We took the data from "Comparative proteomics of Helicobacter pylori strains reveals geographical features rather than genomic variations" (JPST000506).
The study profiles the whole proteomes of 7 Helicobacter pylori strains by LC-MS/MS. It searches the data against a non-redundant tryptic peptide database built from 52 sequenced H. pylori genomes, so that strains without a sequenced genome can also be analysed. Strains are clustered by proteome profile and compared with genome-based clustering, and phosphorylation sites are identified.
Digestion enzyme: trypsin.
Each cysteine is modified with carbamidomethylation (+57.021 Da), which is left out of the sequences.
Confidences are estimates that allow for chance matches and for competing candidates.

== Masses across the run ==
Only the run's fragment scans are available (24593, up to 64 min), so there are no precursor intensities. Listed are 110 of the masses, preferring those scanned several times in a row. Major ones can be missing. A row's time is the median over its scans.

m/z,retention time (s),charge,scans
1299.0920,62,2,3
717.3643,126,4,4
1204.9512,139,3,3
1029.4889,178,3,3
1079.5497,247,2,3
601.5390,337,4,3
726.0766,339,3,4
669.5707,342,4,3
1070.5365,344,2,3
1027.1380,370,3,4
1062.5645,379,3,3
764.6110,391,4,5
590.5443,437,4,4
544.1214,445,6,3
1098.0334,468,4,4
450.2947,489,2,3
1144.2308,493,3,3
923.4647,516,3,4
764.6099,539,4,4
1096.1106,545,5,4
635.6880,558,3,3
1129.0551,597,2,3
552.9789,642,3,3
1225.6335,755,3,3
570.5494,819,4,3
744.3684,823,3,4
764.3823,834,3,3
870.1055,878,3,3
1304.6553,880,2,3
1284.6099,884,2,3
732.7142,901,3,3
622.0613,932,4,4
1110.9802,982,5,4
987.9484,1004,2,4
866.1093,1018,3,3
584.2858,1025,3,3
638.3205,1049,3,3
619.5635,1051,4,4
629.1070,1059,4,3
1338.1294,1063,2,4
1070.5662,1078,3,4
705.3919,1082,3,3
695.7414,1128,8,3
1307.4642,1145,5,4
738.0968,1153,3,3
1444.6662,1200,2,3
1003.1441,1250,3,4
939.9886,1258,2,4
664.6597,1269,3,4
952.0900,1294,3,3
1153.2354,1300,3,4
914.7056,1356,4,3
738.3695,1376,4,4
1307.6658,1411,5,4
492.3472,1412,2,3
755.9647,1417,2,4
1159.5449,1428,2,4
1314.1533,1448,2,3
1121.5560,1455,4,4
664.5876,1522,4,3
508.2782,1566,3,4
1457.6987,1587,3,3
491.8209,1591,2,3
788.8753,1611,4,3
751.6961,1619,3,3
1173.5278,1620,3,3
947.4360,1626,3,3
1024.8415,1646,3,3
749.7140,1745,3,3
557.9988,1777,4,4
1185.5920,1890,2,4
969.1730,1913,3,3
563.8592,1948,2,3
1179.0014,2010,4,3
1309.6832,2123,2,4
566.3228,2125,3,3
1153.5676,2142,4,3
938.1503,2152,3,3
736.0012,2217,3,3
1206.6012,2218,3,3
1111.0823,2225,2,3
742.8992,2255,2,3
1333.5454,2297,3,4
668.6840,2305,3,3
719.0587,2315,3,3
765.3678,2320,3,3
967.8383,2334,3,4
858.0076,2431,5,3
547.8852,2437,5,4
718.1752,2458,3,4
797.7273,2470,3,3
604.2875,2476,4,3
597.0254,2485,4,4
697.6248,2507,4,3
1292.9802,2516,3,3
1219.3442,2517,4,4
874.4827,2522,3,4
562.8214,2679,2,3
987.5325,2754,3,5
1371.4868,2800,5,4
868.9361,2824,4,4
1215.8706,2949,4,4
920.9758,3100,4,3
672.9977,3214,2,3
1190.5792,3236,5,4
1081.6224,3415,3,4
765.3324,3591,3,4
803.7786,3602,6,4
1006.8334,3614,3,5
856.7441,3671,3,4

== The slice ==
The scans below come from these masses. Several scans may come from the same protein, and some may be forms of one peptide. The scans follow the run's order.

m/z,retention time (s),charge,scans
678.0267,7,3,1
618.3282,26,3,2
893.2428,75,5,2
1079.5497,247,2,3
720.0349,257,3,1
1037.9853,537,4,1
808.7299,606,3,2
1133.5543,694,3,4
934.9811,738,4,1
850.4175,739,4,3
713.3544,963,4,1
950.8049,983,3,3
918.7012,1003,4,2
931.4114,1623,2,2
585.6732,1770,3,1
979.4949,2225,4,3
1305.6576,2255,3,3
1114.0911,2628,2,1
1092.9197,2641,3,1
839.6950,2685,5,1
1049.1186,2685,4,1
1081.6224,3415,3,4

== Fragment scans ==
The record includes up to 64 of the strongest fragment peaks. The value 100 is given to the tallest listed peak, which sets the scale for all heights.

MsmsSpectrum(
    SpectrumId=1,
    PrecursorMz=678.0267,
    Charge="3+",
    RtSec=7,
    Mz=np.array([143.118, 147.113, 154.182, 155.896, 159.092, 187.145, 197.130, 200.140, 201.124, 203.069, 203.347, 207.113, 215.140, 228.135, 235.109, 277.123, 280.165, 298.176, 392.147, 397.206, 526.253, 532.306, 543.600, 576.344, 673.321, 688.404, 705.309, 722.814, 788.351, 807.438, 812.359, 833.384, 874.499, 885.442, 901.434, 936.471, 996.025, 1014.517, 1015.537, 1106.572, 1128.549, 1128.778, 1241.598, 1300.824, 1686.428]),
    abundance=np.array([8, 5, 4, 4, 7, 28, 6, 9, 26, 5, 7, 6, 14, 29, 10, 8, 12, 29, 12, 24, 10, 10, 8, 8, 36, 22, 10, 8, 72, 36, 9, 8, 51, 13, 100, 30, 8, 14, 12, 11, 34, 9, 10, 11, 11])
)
Assignment: ITTIFSQINILDFEYSK
How sure: 0.99
Alternative assignments: none
Protein: L-glutamate gamma-semialdehyde dehydrogenase (F7218_02085, A0A7K1NZN3)
Peaks accounted for: 147.113 y1+, 187.145 a2+, 197.130 b2-H2O+, 200.140 int. IN-CO, 207.113 int. FS-CO, 215.140 b2+, 228.135 int. IN, 235.109 int. FS, 298.176 b3-H2O+, 392.147 int. DFE, 397.206 y3+, 526.253 y4+, 576.344 b5+, 673.321 y5+, 788.351 y6+, 901.434 y7+, 1014.517 y8+

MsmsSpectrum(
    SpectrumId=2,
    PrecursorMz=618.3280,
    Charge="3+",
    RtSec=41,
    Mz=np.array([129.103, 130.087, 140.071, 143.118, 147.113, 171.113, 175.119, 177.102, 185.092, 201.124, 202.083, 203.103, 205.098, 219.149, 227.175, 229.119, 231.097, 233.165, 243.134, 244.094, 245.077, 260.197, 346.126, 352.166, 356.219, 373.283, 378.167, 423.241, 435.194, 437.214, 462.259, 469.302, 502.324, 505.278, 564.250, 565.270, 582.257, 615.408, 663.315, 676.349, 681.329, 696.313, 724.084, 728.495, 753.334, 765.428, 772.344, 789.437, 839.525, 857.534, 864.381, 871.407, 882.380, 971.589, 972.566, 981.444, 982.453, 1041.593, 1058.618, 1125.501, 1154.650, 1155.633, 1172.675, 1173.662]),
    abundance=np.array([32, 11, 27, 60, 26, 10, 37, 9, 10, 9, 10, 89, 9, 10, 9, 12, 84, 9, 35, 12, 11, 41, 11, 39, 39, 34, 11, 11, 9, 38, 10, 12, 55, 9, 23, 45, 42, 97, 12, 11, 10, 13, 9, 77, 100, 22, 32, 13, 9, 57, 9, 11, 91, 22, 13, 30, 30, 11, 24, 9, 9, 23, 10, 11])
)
Assignment: TEFGFVNSNELLEILK
How sure: 0.99
Alternative assignments: none
Protein: Glycosyl transferase family 1 (BB451_05600, A0AB73S4L2)
Peaks accounted for: 129.103 y1-H2O+, 130.087 y1-NH3+, 147.113 y1+, 177.102 int. FG-CO, 202.083 int. NS, 203.103 a2+, 205.098 int. FG, 227.175 int. LL, 231.097 b2+, 243.134 int. EL, 244.094 int. NE, 260.197 y2+, 352.166 int. FGF, 356.219 int. ELL, 373.283 y3+, 378.167 b3+, 435.194 b4+, 469.302 int. LLEI, 502.324 y4+, 564.250 b5-H2O+, 582.257 b5+, 615.408 y5+, 663.315 b6-H2O+, 681.329 b6+, 728.495 y6+, 839.525 y7-H2O+, 857.534 y7+, 864.381 b8-H2O+, 971.589 y8+, 1041.593 y9-NH3+, 1058.618 y9+, 1125.501 b10+, 1154.650 y10-H2O+, 1155.633 y10-NH3+, 1172.675 y10+
Apparently also in the isolation window: GIEDELDVVEGMQFDR (3+), giving 171.113 b2+, 175.119 y1+, 437.214 y3+, 696.313 y5+, 753.334 y6+, 772.344 b7+, 871.407 b8+, 882.380 y7+, 981.444 y8+

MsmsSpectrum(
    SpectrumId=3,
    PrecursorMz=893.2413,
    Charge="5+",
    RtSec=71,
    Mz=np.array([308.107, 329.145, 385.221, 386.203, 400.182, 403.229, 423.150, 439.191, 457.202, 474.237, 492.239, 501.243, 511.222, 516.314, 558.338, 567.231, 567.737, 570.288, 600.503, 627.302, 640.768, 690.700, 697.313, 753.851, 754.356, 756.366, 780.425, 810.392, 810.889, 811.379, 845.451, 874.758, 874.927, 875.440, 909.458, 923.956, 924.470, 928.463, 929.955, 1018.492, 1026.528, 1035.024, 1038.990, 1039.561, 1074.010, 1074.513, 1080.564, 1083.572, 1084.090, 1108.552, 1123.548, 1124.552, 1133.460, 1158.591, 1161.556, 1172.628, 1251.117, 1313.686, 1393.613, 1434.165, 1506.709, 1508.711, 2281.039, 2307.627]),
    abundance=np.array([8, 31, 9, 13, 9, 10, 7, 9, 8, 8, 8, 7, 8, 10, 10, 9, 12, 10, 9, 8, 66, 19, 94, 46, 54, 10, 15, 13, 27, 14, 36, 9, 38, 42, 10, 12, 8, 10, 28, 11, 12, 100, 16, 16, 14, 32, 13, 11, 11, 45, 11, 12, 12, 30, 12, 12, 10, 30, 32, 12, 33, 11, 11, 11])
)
Assignment: TDNHAHVDNEFLILQVNDAVFPIGSYTHSFGLETYIQQK selected as M+1
How sure: 0.80
Alternative assignments: TDNHAHVDNEFLILQVN[Deamidated]DAVFPIGSYTHSFGLETYIQQK (0.05)
Protein: Urease accessory protein UreF (ureF, A0A7K1NZ16)
Peaks accounted for (first sequence): 329.145 int. VDN, 385.221 y3-H2O+, 386.203 y3-NH3+, 400.182 int. VNDA, 403.229 y3+, 457.202 int. QVND, 516.314 y4+, 567.231 b10++, 567.737 b10++ 13C, 640.768 b11++, 697.313 b12++, 753.851 b13++, 754.356 b13++ 13C, 780.425 y6+, 810.392 b14++, 810.889 b14++ 13C, 909.458 y7+, 923.956 b16++, 929.955 y16++, 1035.024 y18++, 1074.010 b19++, 1074.513 b19++ 13C, 1108.552 y19++, 1123.548 b20++, 1133.460 b10+, 1251.117 y22++, 1313.686 y11+, 1393.613 b12+, 1506.709 b13+

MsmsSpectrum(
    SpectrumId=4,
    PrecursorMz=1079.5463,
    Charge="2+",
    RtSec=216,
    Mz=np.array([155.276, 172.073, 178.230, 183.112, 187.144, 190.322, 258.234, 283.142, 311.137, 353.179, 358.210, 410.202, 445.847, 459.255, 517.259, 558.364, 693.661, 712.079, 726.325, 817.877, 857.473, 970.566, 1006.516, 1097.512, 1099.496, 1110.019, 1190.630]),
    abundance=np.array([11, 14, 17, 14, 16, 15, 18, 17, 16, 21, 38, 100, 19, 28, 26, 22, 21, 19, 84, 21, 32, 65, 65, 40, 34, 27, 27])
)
Assignment: [Gln->pyro-Glu]-QIQGMNAELAIASLEFTPNK
How sure: 0.90
Alternative assignments: none
Protein: Large ribosomal subunit protein uL22 (rplV, P56047)
Peaks accounted for: 353.179 b3+, 358.210 y3+, 410.202 b4+, 459.255 y4+, 726.325 b7+, 1006.516 y9+, 1190.630 y11+

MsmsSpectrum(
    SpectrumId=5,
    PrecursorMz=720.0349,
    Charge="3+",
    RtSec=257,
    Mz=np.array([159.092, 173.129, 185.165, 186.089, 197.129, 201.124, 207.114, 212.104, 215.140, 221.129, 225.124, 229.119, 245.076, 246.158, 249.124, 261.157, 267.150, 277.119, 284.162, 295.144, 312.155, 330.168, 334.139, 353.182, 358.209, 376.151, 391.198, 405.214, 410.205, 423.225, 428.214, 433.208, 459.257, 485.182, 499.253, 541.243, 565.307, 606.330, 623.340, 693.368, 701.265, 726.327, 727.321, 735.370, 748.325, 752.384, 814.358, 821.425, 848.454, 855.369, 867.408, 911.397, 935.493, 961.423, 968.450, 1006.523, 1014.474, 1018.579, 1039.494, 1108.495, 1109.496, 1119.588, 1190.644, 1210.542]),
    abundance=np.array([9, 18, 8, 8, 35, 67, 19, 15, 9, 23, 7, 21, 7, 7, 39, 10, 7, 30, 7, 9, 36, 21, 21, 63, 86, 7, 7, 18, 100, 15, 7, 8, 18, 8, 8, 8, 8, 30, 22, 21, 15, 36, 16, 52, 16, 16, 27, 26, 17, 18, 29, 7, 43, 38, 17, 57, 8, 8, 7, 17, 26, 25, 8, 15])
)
Same neutral mass as scan 4, at another charge. The peaks in common include scan 4's b3+, b4+, b7+, y3+, y4+, y9+ and y11+.
Assignment: [Gln->pyro-Glu]-QIQGMNAELAIASLEFTPNK
How sure: 0.99
Alternative assignments: none
Protein: Large ribosomal subunit protein uL22 (rplV, P56047)
Peaks accounted for: 173.129 int. SL-CO, 186.089 int. QG, 197.129 a2+, 201.124 int. SL, 207.114 b2-H2O+, 212.104 int. PN, 221.129 y4-H2O++, 225.124 b2+, 249.124 int. FT, 261.157 y2+, 277.119 int. EF, 312.155 int. SLE-H2O, 330.168 int. SLE, 353.182 b3+, 358.209 y3+, 410.205 b4+, 428.214 int. NAEL, 459.257 y4+, 541.243 b5+, 606.330 y5+, 726.327 b7+, 735.370 y6+, 848.454 y7+, 855.369 b8+, 935.493 y8+, 968.450 b9+, 1006.523 y9+, 1039.494 b10+, 1190.644 y11+

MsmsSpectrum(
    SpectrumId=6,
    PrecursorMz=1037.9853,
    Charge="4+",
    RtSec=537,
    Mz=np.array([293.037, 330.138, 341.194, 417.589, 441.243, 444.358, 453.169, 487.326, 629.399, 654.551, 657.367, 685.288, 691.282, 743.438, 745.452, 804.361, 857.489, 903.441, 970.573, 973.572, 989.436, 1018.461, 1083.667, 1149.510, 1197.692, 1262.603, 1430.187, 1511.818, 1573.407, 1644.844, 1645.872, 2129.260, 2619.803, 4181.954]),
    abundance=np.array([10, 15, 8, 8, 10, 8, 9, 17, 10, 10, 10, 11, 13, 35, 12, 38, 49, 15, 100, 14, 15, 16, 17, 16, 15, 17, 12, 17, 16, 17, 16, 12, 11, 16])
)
Assignment: no reliable match

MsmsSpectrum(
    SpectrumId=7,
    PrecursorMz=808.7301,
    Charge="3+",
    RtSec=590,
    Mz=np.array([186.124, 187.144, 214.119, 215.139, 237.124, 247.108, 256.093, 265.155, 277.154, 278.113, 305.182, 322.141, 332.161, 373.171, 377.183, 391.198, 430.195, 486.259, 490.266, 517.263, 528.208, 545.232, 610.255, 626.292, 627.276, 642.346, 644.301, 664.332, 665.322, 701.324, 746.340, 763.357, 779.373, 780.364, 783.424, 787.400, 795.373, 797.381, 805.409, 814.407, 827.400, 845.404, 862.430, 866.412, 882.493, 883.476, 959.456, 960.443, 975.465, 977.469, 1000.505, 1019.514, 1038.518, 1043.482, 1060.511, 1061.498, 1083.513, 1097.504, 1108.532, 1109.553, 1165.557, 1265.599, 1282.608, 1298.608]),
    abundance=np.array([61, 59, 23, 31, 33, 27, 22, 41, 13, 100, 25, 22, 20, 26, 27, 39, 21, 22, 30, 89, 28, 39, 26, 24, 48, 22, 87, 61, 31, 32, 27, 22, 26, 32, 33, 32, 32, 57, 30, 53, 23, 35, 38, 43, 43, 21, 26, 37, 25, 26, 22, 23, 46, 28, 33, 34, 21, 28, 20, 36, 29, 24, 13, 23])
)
Assignment: unidentified

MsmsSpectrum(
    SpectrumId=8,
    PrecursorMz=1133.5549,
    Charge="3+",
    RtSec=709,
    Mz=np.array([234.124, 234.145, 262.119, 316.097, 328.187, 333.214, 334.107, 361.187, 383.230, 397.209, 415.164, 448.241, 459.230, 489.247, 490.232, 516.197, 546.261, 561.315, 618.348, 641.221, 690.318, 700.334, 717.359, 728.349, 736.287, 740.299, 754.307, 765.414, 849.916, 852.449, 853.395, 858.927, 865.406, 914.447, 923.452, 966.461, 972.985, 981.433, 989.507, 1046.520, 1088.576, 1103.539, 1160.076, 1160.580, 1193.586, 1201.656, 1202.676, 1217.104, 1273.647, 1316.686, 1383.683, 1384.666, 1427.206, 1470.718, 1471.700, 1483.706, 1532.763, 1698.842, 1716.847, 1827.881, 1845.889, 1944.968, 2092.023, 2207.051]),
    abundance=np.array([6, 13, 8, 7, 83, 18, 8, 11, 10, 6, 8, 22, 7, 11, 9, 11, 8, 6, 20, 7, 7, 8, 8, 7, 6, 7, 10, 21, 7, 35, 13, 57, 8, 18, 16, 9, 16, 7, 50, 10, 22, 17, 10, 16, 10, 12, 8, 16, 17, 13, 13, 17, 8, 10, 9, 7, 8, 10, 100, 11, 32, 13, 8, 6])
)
Assignment: none found

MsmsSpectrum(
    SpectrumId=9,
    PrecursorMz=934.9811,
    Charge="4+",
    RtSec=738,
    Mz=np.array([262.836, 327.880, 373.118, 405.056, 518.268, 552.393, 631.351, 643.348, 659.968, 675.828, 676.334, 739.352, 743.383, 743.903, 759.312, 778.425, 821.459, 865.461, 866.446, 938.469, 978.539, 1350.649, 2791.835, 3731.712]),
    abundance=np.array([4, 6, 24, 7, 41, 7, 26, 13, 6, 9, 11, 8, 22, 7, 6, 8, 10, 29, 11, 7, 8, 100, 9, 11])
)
Assignment: APALRPTQTSYVAEIGSGVEVFLPCDLSFLGQASR
How sure: 0.60
Alternative assignments: none of these (0.40)
Protein: Uncharacterized protein (B0X56_03325, A0ABD6QXL8), if the peptide is right
Peaks accounted for: 373.118 int. PCD, 518.268 y5+, 631.351 y6+, 643.348 b12++, 675.828 y12++, 676.334 y12++ 13C, 743.383 b14++, 778.425 y7+, 865.461 y8+, 978.539 y9+, 1350.649 y12+

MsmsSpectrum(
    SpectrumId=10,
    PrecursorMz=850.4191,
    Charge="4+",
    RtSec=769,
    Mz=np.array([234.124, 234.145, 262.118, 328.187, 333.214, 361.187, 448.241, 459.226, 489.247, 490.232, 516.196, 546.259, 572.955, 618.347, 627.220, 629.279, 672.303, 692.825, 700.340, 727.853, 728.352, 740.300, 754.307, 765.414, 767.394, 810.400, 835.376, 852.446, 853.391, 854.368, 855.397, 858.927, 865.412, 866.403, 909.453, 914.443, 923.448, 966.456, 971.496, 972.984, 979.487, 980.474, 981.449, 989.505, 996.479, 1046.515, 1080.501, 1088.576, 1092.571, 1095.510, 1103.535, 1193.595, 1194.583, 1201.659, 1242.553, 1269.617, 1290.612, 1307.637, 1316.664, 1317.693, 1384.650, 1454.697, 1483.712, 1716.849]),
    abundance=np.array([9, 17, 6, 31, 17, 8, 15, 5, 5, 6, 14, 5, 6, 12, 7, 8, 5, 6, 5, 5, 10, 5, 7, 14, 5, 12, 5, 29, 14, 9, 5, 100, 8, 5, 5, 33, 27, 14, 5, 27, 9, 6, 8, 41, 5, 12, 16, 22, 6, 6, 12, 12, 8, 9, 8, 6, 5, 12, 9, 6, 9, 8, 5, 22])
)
Assignment: no reliable match

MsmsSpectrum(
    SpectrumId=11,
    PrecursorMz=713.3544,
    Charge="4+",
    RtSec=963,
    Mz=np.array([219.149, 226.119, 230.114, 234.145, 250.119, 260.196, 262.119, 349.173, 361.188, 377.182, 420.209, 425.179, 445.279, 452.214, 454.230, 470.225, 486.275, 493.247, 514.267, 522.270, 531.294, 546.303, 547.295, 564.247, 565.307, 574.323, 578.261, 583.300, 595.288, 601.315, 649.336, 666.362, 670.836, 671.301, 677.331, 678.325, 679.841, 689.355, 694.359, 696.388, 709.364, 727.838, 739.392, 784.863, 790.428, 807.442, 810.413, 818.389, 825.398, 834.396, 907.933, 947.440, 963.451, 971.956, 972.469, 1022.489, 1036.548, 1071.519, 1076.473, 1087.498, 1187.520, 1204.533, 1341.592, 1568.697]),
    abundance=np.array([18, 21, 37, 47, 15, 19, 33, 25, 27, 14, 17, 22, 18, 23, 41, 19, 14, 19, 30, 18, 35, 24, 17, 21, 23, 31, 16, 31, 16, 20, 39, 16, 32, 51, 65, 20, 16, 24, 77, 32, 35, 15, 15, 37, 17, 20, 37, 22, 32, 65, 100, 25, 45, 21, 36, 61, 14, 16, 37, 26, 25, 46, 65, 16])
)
Assignment: VGIFNYITQFVNIHQEEEDENALK
How sure: 0.99
Alternative assignments: none
Protein: L-glutamate gamma-semialdehyde dehydrogenase (F7218_02085, A0A7K1NZN3)
Peaks accounted for: 230.114 int. TQ, 260.196 y2+, 262.119 int. FN, 361.188 int. FVN, 377.182 int. TQF, 445.279 y4+, 514.267 b5-NH3+, 531.294 b5+, 574.323 y5+, 666.362 a6+, 671.301 y11++, 677.331 b6-NH3+, 689.355 y6+, 694.359 b6+, 727.838 y12++, 784.863 y13++, 807.442 b7+, 818.389 y7+, 825.398 y14-H2O++, 834.396 y14++, 907.933 y15++, 947.440 y8+, 963.451 y16-NH3++, 971.956 y16++, 1022.489 y17++, 1036.548 b9+, 1076.473 y9+, 1187.520 y10-NH3+, 1204.533 y10+, 1341.592 y11+, 1568.697 y13+
Apparently also in the isolation window: VAIAHHLDDAVESFFMNFTYNGSLR (4+), giving 546.303 y5+, 709.364 y6+, 810.413 y7+, 1071.519 y9+

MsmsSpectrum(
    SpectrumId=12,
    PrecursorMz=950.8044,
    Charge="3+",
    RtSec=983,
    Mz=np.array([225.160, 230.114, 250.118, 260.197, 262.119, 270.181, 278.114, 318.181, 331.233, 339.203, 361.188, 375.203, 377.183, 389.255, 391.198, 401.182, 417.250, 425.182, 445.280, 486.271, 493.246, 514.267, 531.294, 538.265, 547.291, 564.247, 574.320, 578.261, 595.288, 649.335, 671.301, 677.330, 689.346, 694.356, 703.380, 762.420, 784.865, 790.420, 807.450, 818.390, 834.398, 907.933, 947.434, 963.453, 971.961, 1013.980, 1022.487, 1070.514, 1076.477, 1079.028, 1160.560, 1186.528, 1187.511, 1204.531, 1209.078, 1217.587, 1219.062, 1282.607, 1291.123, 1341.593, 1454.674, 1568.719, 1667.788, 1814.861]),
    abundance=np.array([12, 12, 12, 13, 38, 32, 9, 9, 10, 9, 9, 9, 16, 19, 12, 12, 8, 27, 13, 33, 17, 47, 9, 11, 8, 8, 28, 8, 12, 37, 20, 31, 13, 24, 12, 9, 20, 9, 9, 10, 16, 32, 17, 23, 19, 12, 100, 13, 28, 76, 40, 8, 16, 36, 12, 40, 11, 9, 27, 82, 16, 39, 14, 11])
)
The same neutral mass as scan 11, at another charge and at about the same time. Recurring here: that scan's y11+, y11++, y13+, y13++, y14++, y15++, y16++ and y17++.
Assignment: VGIFNYITQFVNIHQEEEDENALK
How sure: 0.99
Alternative assignments: none
Protein: L-glutamate gamma-semialdehyde dehydrogenase (F7218_02085, A0A7K1NZN3)
Peaks accounted for: 230.114 int. TQ, 250.118 int. NY-CO, 260.197 y2+, 262.119 int. FN, 270.181 b3+, 278.114 int. NY, 318.181 int. GIF, 331.233 y3+, 361.188 int. FVN, 375.203 int. IFN, 377.183 int. TQF, 389.255 a4+, 391.198 int. NYI, 401.182 y7-NH3++, 417.250 b4+, 425.182 int. FNY, 445.280 y4+, 514.267 b5-NH3+, 531.294 b5+, 538.265 int. IFNY, 574.320 y5+, 671.301 y11++, 677.330 b6-NH3+, 689.346 y6+, 694.356 b6+, 784.865 y13++, 790.420 b7-NH3+, 818.390 y7+, 834.398 y14++, 907.933 y15++, 947.434 y8+, 963.453 y16-NH3++, 971.961 y16++, 1013.980 y17-NH3++, 1022.487 y17++, 1070.514 y18-NH3++, 1076.477 y9+, 1079.028 y18++, 1160.560 y19++, 1186.528 y10-H2O+, 1187.511 y10-NH3+, 1204.531 y10+, 1209.078 y20-NH3++, 1217.587 y20++, 1282.607 y21-NH3++, 1291.123 y21++, 1341.593 y11+, 1454.674 y12+, 1568.719 y13+, 1667.788 y14+, 1814.861 y15+

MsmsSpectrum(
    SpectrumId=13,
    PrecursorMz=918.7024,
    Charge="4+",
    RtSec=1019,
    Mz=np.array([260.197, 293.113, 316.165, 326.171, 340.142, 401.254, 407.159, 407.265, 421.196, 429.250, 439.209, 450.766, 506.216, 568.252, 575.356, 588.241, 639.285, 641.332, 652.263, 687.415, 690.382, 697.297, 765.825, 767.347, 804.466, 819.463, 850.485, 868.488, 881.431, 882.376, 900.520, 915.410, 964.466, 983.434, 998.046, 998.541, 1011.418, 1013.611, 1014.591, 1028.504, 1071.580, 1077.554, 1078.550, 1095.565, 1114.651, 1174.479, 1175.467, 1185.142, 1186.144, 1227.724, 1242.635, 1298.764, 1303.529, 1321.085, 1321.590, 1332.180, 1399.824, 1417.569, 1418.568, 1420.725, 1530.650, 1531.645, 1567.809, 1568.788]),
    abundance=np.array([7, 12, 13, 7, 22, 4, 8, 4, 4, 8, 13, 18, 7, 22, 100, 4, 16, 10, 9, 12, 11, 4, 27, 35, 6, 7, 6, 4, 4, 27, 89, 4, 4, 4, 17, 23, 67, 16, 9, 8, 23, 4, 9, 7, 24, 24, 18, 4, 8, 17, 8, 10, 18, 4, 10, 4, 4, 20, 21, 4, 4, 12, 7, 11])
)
Assignment: H[Oxidation]WVEAQDEYENLFCVVNSHAITLPIDPAFLK
How sure: 0.40
Alternative assignments: HW[Oxidation]VEAQDEYENLFCVVNSHAITLPIDPAFLK (0.35); none of these (0.25)
Protein: Tryptophan--tRNA ligase (trpS, A0AAE7P6T2), if the peptide is right
Peaks accounted for (first sequence): 260.197 y2+, 293.113 int. EY, 316.165 int. PAF, 326.171 int. PID, 340.142 b2+, 407.159 int. YEN, 407.265 y3+, 421.196 b3-H2O+, 429.250 int. PAFL, 439.209 b3+, 450.766 y8++, 506.216 b8++, 568.252 b4+, 575.356 y5+, 639.285 b5+, 641.332 int. PIDPAF, 652.263 b10++, 690.382 y6+, 765.825 b12++, 767.347 b6+, 868.488 y16++, 882.376 b7+, 900.520 y8+, 998.046 y18++, 998.541 y18++ 13C, 1011.418 b8+, 1013.611 y9+, 1071.580 y19++, 1078.550 y28+++, 1114.651 y10+, 1174.479 b9+, 1185.142 y21++, 1227.724 y11+, 1298.764 y12+, 1303.529 b10+, 1321.085 b22-H2O++, 1321.590 b22-NH3++, 1417.569 b11+, 1418.568 b11+ 13C, 1530.650 b12+

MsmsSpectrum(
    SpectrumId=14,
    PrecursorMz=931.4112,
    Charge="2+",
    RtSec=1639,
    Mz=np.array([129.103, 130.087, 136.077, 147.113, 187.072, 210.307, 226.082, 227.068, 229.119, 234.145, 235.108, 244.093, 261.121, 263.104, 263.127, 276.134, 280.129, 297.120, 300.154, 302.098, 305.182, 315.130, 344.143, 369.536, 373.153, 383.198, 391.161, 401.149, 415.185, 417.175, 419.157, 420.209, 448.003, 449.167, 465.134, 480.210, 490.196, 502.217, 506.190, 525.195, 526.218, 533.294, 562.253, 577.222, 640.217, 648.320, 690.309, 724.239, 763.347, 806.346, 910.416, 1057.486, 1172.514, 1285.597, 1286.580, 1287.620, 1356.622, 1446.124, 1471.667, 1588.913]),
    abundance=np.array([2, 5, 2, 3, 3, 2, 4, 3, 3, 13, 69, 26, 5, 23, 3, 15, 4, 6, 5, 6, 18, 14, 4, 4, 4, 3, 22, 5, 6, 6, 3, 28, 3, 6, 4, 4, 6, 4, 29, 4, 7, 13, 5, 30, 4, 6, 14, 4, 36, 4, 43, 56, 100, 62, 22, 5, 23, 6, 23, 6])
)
Assignment: DFQDALDFFDDLDASK
How sure: 0.99
Alternative assignments: none
Protein: DUF262 domain-containing protein (BB406_00515, A0AAE5P0Q0)
Peaks accounted for: 129.103 y1-H2O+, 130.087 y1-NH3+, 147.113 y1+, 187.072 int. DA, 229.119 int. LD, 234.145 y2+, 235.108 a2+, 244.093 int. QD, 263.104 b2+, 276.134 int. FQ, 300.154 int. DAL, 305.182 y3+, 315.130 int. QDA, 344.143 int. DDL, 373.153 b3-H2O+, 391.161 b3+, 415.185 int. DALD, 420.209 y4+, 506.190 b4+, 525.195 int. DFFD, 533.294 y5+, 577.222 b5+, 648.320 y6+, 690.309 b6+, 763.347 y7+, 910.416 y8+, 1057.486 y9+, 1172.514 y10+, 1285.597 y11+, 1356.622 y12+, 1471.667 y13+

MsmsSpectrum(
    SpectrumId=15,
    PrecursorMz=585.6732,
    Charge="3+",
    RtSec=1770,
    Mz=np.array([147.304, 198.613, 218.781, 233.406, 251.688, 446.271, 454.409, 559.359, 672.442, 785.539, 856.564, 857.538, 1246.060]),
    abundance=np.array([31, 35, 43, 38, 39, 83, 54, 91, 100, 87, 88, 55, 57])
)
Assignment: LEDLSNNIAILIGTLR
How sure: 0.90
Alternative assignments: none
Protein: Apolipoprotein N-acyltransferase (F7218_00230, A0A7K1NY39)
Peaks accounted for: 446.271 y4+, 559.359 y5+, 672.442 y6+, 785.539 y7+, 856.564 y8+

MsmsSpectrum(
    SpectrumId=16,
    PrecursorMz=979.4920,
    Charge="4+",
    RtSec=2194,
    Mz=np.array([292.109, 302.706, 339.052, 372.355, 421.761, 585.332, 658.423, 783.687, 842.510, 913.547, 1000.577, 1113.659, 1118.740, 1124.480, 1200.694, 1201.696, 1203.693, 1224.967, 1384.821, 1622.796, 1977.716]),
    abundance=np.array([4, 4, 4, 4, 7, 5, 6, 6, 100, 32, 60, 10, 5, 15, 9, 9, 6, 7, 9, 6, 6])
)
Assignment: ALPNFYAFRPSDAFENTACMQVALSLSAPSGLILSR
How sure: 0.60
Alternative assignments: none of these (0.40)
Protein: Transketolase (tkt, A0ABD7CB53), if the peptide is right
Peaks accounted for: 421.761 y8++, 658.423 y6+, 842.510 y8+, 913.547 y9+, 1000.577 y10+, 1113.659 y11+, 1200.694 y12+, 1201.696 y12+ 13C, 1384.821 y14+

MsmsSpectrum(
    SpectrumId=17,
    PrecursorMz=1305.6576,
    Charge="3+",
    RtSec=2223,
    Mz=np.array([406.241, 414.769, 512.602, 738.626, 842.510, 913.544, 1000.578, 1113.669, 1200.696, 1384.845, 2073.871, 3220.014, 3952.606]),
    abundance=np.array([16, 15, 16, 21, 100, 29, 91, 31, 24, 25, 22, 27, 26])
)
Assignment: ALPNFYAFRPSDAFENTACMQVALSLSAPSGLILSR
How sure: 0.60
Alternative assignments: none of these (0.40)
Protein: Transketolase (tkt, A0ABD7CB53), if the peptide is right
Peaks accounted for: 842.510 y8+, 913.544 y9+, 1000.578 y10+, 1113.669 y11+, 1200.696 y12+

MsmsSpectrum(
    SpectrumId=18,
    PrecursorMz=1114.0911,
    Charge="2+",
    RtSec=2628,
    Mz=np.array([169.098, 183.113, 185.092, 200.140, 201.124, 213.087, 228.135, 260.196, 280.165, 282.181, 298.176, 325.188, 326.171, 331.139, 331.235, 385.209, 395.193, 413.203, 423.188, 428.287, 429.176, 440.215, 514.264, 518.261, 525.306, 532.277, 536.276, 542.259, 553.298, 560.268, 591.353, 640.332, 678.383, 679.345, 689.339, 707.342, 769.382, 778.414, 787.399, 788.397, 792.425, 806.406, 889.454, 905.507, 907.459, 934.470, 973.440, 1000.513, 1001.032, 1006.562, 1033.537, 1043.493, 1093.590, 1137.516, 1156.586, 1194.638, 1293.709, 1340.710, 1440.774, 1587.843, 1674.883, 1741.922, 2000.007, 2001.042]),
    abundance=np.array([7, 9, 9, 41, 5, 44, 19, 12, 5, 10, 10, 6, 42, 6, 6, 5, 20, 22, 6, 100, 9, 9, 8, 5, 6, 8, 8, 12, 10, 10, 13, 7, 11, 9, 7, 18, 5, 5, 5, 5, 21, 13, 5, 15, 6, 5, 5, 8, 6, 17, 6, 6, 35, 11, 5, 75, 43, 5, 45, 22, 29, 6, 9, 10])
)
Assignment: LVENPSLENSPLAQKAM[Oxidation]KNK
How sure: 0.60
Alternative assignments: none of these (0.40)
Protein: Chemotaxis protein (CV728_07105, A0A518YGP1), if the peptide is right
Peaks accounted for: 525.306 a5+, 536.276 y4+, 553.298 b5+, 640.332 b6+, 934.470 y17-H2O++, 1587.843 y14+, 1674.883 y15+

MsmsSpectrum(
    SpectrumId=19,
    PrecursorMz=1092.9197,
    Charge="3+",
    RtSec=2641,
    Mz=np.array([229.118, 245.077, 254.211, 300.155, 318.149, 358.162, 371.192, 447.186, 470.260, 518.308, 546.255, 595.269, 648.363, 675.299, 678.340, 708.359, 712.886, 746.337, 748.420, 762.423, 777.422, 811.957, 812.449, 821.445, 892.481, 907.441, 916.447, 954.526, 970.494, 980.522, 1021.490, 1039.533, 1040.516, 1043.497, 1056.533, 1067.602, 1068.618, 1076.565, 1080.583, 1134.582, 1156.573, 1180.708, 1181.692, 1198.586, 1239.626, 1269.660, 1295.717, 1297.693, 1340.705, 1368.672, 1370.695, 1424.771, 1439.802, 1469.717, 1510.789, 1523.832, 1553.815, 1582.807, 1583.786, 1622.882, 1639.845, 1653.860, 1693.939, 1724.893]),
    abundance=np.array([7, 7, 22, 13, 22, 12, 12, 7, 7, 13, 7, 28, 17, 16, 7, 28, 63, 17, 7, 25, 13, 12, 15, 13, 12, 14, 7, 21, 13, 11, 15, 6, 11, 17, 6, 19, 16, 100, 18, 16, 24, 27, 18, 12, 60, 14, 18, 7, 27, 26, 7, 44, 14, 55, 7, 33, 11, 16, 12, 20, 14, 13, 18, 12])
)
Assignment: IIVEIDRDLLDEVVAITEYPSALLGEFDK selected as M+1
How sure: 0.99
Alternative assignments: none
Protein: a variant or close relative of Glycine--tRNA ligase beta subunit (glyS, P56454)
Peaks accounted for: 229.118 int. VE, 245.077 int. DE, 300.155 int. LGE, 358.162 int. EID, 595.269 y5+, 648.363 b11++, 708.359 y6+, 712.886 b12++, 762.423 b13++, 811.957 b14++, 821.445 y7+, 892.481 y8+, 954.526 b8+, 1039.533 y19-H2O++, 1067.602 b9+, 1076.565 y10+, 1180.708 b10+, 1239.626 y11+, 1295.717 b11+, 1368.672 y12+, 1424.771 b12+, 1469.717 y13+, 1523.832 b13+, 1582.807 y14+, 1622.882 b14+, 1653.860 y15+, 1693.939 b15+

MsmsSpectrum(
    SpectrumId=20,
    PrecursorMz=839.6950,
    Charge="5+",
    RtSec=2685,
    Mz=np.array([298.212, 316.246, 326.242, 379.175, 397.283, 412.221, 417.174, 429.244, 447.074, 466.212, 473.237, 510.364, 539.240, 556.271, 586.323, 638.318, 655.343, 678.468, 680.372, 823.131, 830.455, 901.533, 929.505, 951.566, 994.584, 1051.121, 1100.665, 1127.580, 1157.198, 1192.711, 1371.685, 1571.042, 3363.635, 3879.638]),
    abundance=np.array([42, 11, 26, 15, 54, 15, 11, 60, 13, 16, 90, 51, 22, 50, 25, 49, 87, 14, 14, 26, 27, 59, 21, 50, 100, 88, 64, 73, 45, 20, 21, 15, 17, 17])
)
Assignment: GDGLNVVPFIDIMLVLLAIVLSVSTFIAQGKIKVSLPNAK selected as M+1
How sure: 0.90
Alternative assignments: none
Protein: Biopolymer transport protein ExbD (exbD, A0A1Q2QV09)
Peaks accounted for: 298.212 int. LLA, 326.242 int. LVL, 397.283 int. VLLA, 412.221 y4-NH3+, 429.244 y4+, 473.237 int. PFID, 539.240 b6-NH3+, 556.271 b6+, 586.323 int. PFIDI, 638.318 b7-NH3+, 655.343 b7+, 901.533 y17++, 994.584 y19++, 1051.121 y20++, 1100.665 y21++, 1127.580 b11+, 1157.198 y22++, 1192.711 y23++, 1371.685 b13+

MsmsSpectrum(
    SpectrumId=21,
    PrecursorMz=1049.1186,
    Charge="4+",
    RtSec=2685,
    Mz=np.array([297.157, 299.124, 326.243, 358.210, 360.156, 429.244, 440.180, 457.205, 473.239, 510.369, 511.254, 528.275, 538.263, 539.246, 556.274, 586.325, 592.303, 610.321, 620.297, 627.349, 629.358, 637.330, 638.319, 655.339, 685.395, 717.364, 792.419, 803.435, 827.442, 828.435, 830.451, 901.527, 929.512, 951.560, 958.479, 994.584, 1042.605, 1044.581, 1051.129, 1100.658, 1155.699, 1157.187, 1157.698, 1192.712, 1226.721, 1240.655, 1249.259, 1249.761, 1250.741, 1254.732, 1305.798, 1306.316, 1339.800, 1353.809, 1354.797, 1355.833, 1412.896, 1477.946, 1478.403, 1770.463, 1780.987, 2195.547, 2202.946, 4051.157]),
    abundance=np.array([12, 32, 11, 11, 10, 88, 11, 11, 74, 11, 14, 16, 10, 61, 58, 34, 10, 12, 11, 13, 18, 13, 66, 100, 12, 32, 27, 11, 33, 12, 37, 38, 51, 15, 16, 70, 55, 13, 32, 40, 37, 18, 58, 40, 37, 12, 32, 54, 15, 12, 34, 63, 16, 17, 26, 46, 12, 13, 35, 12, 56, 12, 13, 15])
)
Assignment: GDGLNVVPFIDIMLVLLAIVLSVSTFIAQGKIKVSLPNAK
How sure: 0.90
Alternative assignments: none
Protein: Biopolymer transport protein ExbD (exbD, A0A1Q2QV09)
Peaks accounted for: 326.243 int. LVL, 358.210 int. PFI, 360.156 int. DIM, 429.244 y4+, 440.180 b5-NH3+, 457.205 b5+, 473.239 int. PFID, 528.275 a6+, 538.263 b6-H2O+, 539.246 b6-NH3+, 556.274 b6+, 586.325 int. PFIDI, 627.349 a7+, 629.358 y6+, 637.330 b7-H2O+, 638.319 b7-NH3+, 655.339 b7+, 717.364 int. PFIDIM, 901.527 y17++, 994.584 y19++, 1042.605 y20-NH3++, 1051.129 y20++, 1100.658 y21++, 1157.187 y22++, 1192.712 y23++, 1240.655 b12+, 1249.259 y24++, 1249.761 y24++ 13C, 1305.798 y25++, 1353.809 y13+

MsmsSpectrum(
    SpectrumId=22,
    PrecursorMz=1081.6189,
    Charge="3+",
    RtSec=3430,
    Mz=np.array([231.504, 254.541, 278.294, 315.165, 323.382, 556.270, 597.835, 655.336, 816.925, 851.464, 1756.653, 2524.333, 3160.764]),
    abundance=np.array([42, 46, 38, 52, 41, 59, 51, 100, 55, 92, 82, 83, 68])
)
Assignment: GDGLNVVPFIDIMLVLLAIVLSVSTFIAQGK
How sure: 0.60
Alternative assignments: none of these (0.40)
Protein: Biopolymer transport protein ExbD (exbD, A0A1Q2QV09), if the peptide is right
Peaks accounted for: 315.165 y3-NH3+, 556.270 b6+, 655.336 b7+, 851.464 y8+

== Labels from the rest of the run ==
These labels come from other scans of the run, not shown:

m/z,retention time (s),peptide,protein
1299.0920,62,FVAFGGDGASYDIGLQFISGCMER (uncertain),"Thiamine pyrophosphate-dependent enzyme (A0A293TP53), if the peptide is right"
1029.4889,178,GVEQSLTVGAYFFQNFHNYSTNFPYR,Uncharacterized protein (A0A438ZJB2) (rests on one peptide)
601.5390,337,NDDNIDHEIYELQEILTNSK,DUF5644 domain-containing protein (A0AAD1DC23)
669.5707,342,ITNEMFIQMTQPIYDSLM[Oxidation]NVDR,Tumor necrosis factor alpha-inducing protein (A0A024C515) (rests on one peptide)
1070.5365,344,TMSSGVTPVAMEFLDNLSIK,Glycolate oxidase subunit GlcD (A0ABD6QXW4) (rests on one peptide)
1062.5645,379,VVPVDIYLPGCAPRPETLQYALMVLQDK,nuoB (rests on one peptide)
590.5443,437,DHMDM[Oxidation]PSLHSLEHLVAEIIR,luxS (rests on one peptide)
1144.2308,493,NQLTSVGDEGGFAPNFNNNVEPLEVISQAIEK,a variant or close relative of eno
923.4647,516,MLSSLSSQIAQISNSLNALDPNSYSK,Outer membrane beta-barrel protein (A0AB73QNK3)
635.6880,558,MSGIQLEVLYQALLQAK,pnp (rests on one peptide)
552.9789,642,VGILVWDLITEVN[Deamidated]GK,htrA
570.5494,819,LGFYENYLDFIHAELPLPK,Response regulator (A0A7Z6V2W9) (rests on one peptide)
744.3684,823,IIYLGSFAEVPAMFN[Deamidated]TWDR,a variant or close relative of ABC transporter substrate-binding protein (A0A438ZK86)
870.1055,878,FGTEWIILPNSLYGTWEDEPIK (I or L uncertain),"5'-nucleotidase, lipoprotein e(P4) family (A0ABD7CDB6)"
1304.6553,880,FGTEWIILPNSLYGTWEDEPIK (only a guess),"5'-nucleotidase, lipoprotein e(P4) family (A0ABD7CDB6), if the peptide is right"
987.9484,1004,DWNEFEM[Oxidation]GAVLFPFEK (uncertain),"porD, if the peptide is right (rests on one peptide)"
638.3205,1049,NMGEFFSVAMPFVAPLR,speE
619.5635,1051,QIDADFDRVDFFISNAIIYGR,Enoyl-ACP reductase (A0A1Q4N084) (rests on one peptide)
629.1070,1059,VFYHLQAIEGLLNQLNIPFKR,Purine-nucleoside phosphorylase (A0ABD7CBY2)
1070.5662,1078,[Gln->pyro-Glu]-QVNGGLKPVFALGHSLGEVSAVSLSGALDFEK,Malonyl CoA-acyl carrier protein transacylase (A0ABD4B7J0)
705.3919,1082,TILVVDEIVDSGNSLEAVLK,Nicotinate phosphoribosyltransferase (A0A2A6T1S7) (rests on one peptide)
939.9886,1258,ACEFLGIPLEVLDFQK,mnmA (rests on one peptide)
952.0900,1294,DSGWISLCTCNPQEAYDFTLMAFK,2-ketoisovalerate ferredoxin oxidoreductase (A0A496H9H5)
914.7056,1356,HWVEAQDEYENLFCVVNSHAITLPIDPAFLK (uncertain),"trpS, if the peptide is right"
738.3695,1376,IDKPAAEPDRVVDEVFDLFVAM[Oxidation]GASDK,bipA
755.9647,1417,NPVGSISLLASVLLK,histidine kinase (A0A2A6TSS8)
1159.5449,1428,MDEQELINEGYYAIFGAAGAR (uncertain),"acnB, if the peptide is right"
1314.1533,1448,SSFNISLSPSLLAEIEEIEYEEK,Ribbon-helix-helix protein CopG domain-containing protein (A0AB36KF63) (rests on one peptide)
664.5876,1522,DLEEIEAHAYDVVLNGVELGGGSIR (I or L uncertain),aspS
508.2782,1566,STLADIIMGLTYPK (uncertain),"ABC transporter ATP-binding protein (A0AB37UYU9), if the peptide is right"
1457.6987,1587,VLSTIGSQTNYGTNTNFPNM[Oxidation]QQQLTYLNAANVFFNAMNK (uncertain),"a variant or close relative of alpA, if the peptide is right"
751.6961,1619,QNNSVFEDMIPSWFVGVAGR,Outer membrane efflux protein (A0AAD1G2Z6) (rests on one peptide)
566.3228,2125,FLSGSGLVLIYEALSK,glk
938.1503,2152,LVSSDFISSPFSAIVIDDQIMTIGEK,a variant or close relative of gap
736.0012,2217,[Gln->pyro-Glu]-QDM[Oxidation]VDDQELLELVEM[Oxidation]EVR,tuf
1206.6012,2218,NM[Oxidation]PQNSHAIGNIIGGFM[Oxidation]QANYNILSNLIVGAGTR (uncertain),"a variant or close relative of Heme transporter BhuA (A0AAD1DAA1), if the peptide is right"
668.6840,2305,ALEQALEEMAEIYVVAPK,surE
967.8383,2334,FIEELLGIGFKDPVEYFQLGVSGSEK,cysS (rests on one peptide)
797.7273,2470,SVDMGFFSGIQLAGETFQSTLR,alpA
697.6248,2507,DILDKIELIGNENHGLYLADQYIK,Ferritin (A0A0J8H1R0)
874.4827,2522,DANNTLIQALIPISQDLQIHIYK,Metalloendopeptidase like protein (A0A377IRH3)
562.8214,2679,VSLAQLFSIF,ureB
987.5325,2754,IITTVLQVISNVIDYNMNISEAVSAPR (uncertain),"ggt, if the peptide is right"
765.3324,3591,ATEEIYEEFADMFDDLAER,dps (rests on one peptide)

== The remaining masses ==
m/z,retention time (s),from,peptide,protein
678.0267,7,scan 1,ITTIFSQINILDFEYSK,L-glutamate gamma-semialdehyde dehydrogenase (A0A7K1NZN3)
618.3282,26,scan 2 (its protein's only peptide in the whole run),TEFGFVNSNELLEILK,Glycosyl transferase family 1 (A0AB73S4L2) (rests on one peptide)
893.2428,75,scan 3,TDNHAHVDNEFLILQVNDAVFPIGSYTHSFGLETYIQQK selected as M+1 (modification uncertain),ureF
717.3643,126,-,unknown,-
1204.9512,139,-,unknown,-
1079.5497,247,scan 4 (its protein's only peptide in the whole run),[Gln->pyro-Glu]-QIQGMNAELAIASLEFTPNK,rplV (rests on one peptide)
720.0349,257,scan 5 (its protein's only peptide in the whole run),[Gln->pyro-Glu]-QIQGMNAELAIASLEFTPNK,rplV (rests on one peptide)
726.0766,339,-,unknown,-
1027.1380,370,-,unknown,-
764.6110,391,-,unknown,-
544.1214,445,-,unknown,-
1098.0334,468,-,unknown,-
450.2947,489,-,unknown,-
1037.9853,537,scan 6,unknown,-
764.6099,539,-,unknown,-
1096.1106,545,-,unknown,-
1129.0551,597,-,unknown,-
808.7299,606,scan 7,unknown,-
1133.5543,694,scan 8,unknown,-
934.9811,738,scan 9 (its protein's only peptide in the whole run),APALRPTQTSYVAEIGSGVEVFLPCDLSFLGQASR (uncertain),"Uncharacterized protein (A0ABD6QXL8), if the peptide is right (rests on one peptide)"
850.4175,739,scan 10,unknown,-
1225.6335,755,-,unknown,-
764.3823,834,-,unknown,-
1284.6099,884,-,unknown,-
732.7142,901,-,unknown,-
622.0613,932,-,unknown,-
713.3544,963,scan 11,VGIFNYITQFVNIHQEEEDENALK,L-glutamate gamma-semialdehyde dehydrogenase (A0A7K1NZN3)
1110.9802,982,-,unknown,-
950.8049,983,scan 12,VGIFNYITQFVNIHQEEEDENALK,L-glutamate gamma-semialdehyde dehydrogenase (A0A7K1NZN3)
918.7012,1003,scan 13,H[Oxidation]WVEAQDEYENLFCVVNSHAITLPIDPAFLK (only a guess),"trpS, if the peptide is right"
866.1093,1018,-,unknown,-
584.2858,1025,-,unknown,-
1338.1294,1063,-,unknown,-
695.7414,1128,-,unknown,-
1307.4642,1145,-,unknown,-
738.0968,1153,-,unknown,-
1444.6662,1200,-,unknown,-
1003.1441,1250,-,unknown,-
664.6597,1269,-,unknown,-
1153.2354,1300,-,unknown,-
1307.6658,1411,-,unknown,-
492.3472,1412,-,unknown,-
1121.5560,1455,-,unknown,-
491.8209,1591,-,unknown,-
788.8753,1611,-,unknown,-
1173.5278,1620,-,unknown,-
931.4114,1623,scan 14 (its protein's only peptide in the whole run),DFQDALDFFDDLDASK,DUF262 domain-containing protein (A0AAE5P0Q0) (rests on one peptide)
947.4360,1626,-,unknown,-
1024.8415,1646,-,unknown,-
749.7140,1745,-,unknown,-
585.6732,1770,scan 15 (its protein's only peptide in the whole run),LEDLSNNIAILIGTLR,Apolipoprotein N-acyltransferase (A0A7K1NY39) (rests on one peptide)
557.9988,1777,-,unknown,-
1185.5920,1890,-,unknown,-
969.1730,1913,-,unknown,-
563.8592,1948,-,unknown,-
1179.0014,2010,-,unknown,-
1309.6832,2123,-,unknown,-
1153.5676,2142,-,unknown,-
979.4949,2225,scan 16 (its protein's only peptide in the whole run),ALPNFYAFRPSDAFENTACMQVALSLSAPSGLILSR (uncertain),"tkt, if the peptide is right (rests on one peptide)"
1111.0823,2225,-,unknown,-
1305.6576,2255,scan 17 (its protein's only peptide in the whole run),ALPNFYAFRPSDAFENTACMQVALSLSAPSGLILSR (uncertain),"tkt, if the peptide is right (rests on one peptide)"
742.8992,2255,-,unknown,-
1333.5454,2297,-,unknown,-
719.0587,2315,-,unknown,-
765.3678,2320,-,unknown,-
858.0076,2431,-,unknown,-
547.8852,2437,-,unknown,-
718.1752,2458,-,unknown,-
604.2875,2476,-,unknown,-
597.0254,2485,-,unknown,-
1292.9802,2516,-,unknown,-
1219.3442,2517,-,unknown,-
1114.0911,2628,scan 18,LVENPSLENSPLAQKAM[Oxidation]KNK (uncertain),"Chemotaxis protein (A0A518YGP1), if the peptide is right"
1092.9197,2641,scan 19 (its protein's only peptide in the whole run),IIVEIDRDLLDEVVAITEYPSALLGEFDK selected as M+1,a variant or close relative of glyS (rests on one peptide)
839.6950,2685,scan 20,GDGLNVVPFIDIMLVLLAIVLSVSTFIAQGKIKVSLPNAK selected as M+1,exbD
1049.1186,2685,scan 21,GDGLNVVPFIDIMLVLLAIVLSVSTFIAQGKIKVSLPNAK,exbD
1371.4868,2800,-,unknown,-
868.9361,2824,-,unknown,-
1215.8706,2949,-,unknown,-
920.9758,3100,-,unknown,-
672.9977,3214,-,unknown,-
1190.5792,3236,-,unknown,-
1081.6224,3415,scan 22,GDGLNVVPFIDIMLVLLAIVLSVSTFIAQGK (uncertain),"exbD, if the peptide is right"
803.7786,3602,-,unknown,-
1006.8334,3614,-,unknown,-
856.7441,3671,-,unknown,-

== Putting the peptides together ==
- Scans 1, 11 and 12: 2 peptides of L-glutamate gamma-semialdehyde dehydrogenase (F7218_02085, A0A7K1NZN3). These scans cover residues 178-194 and 953-976 of its 1185 residues.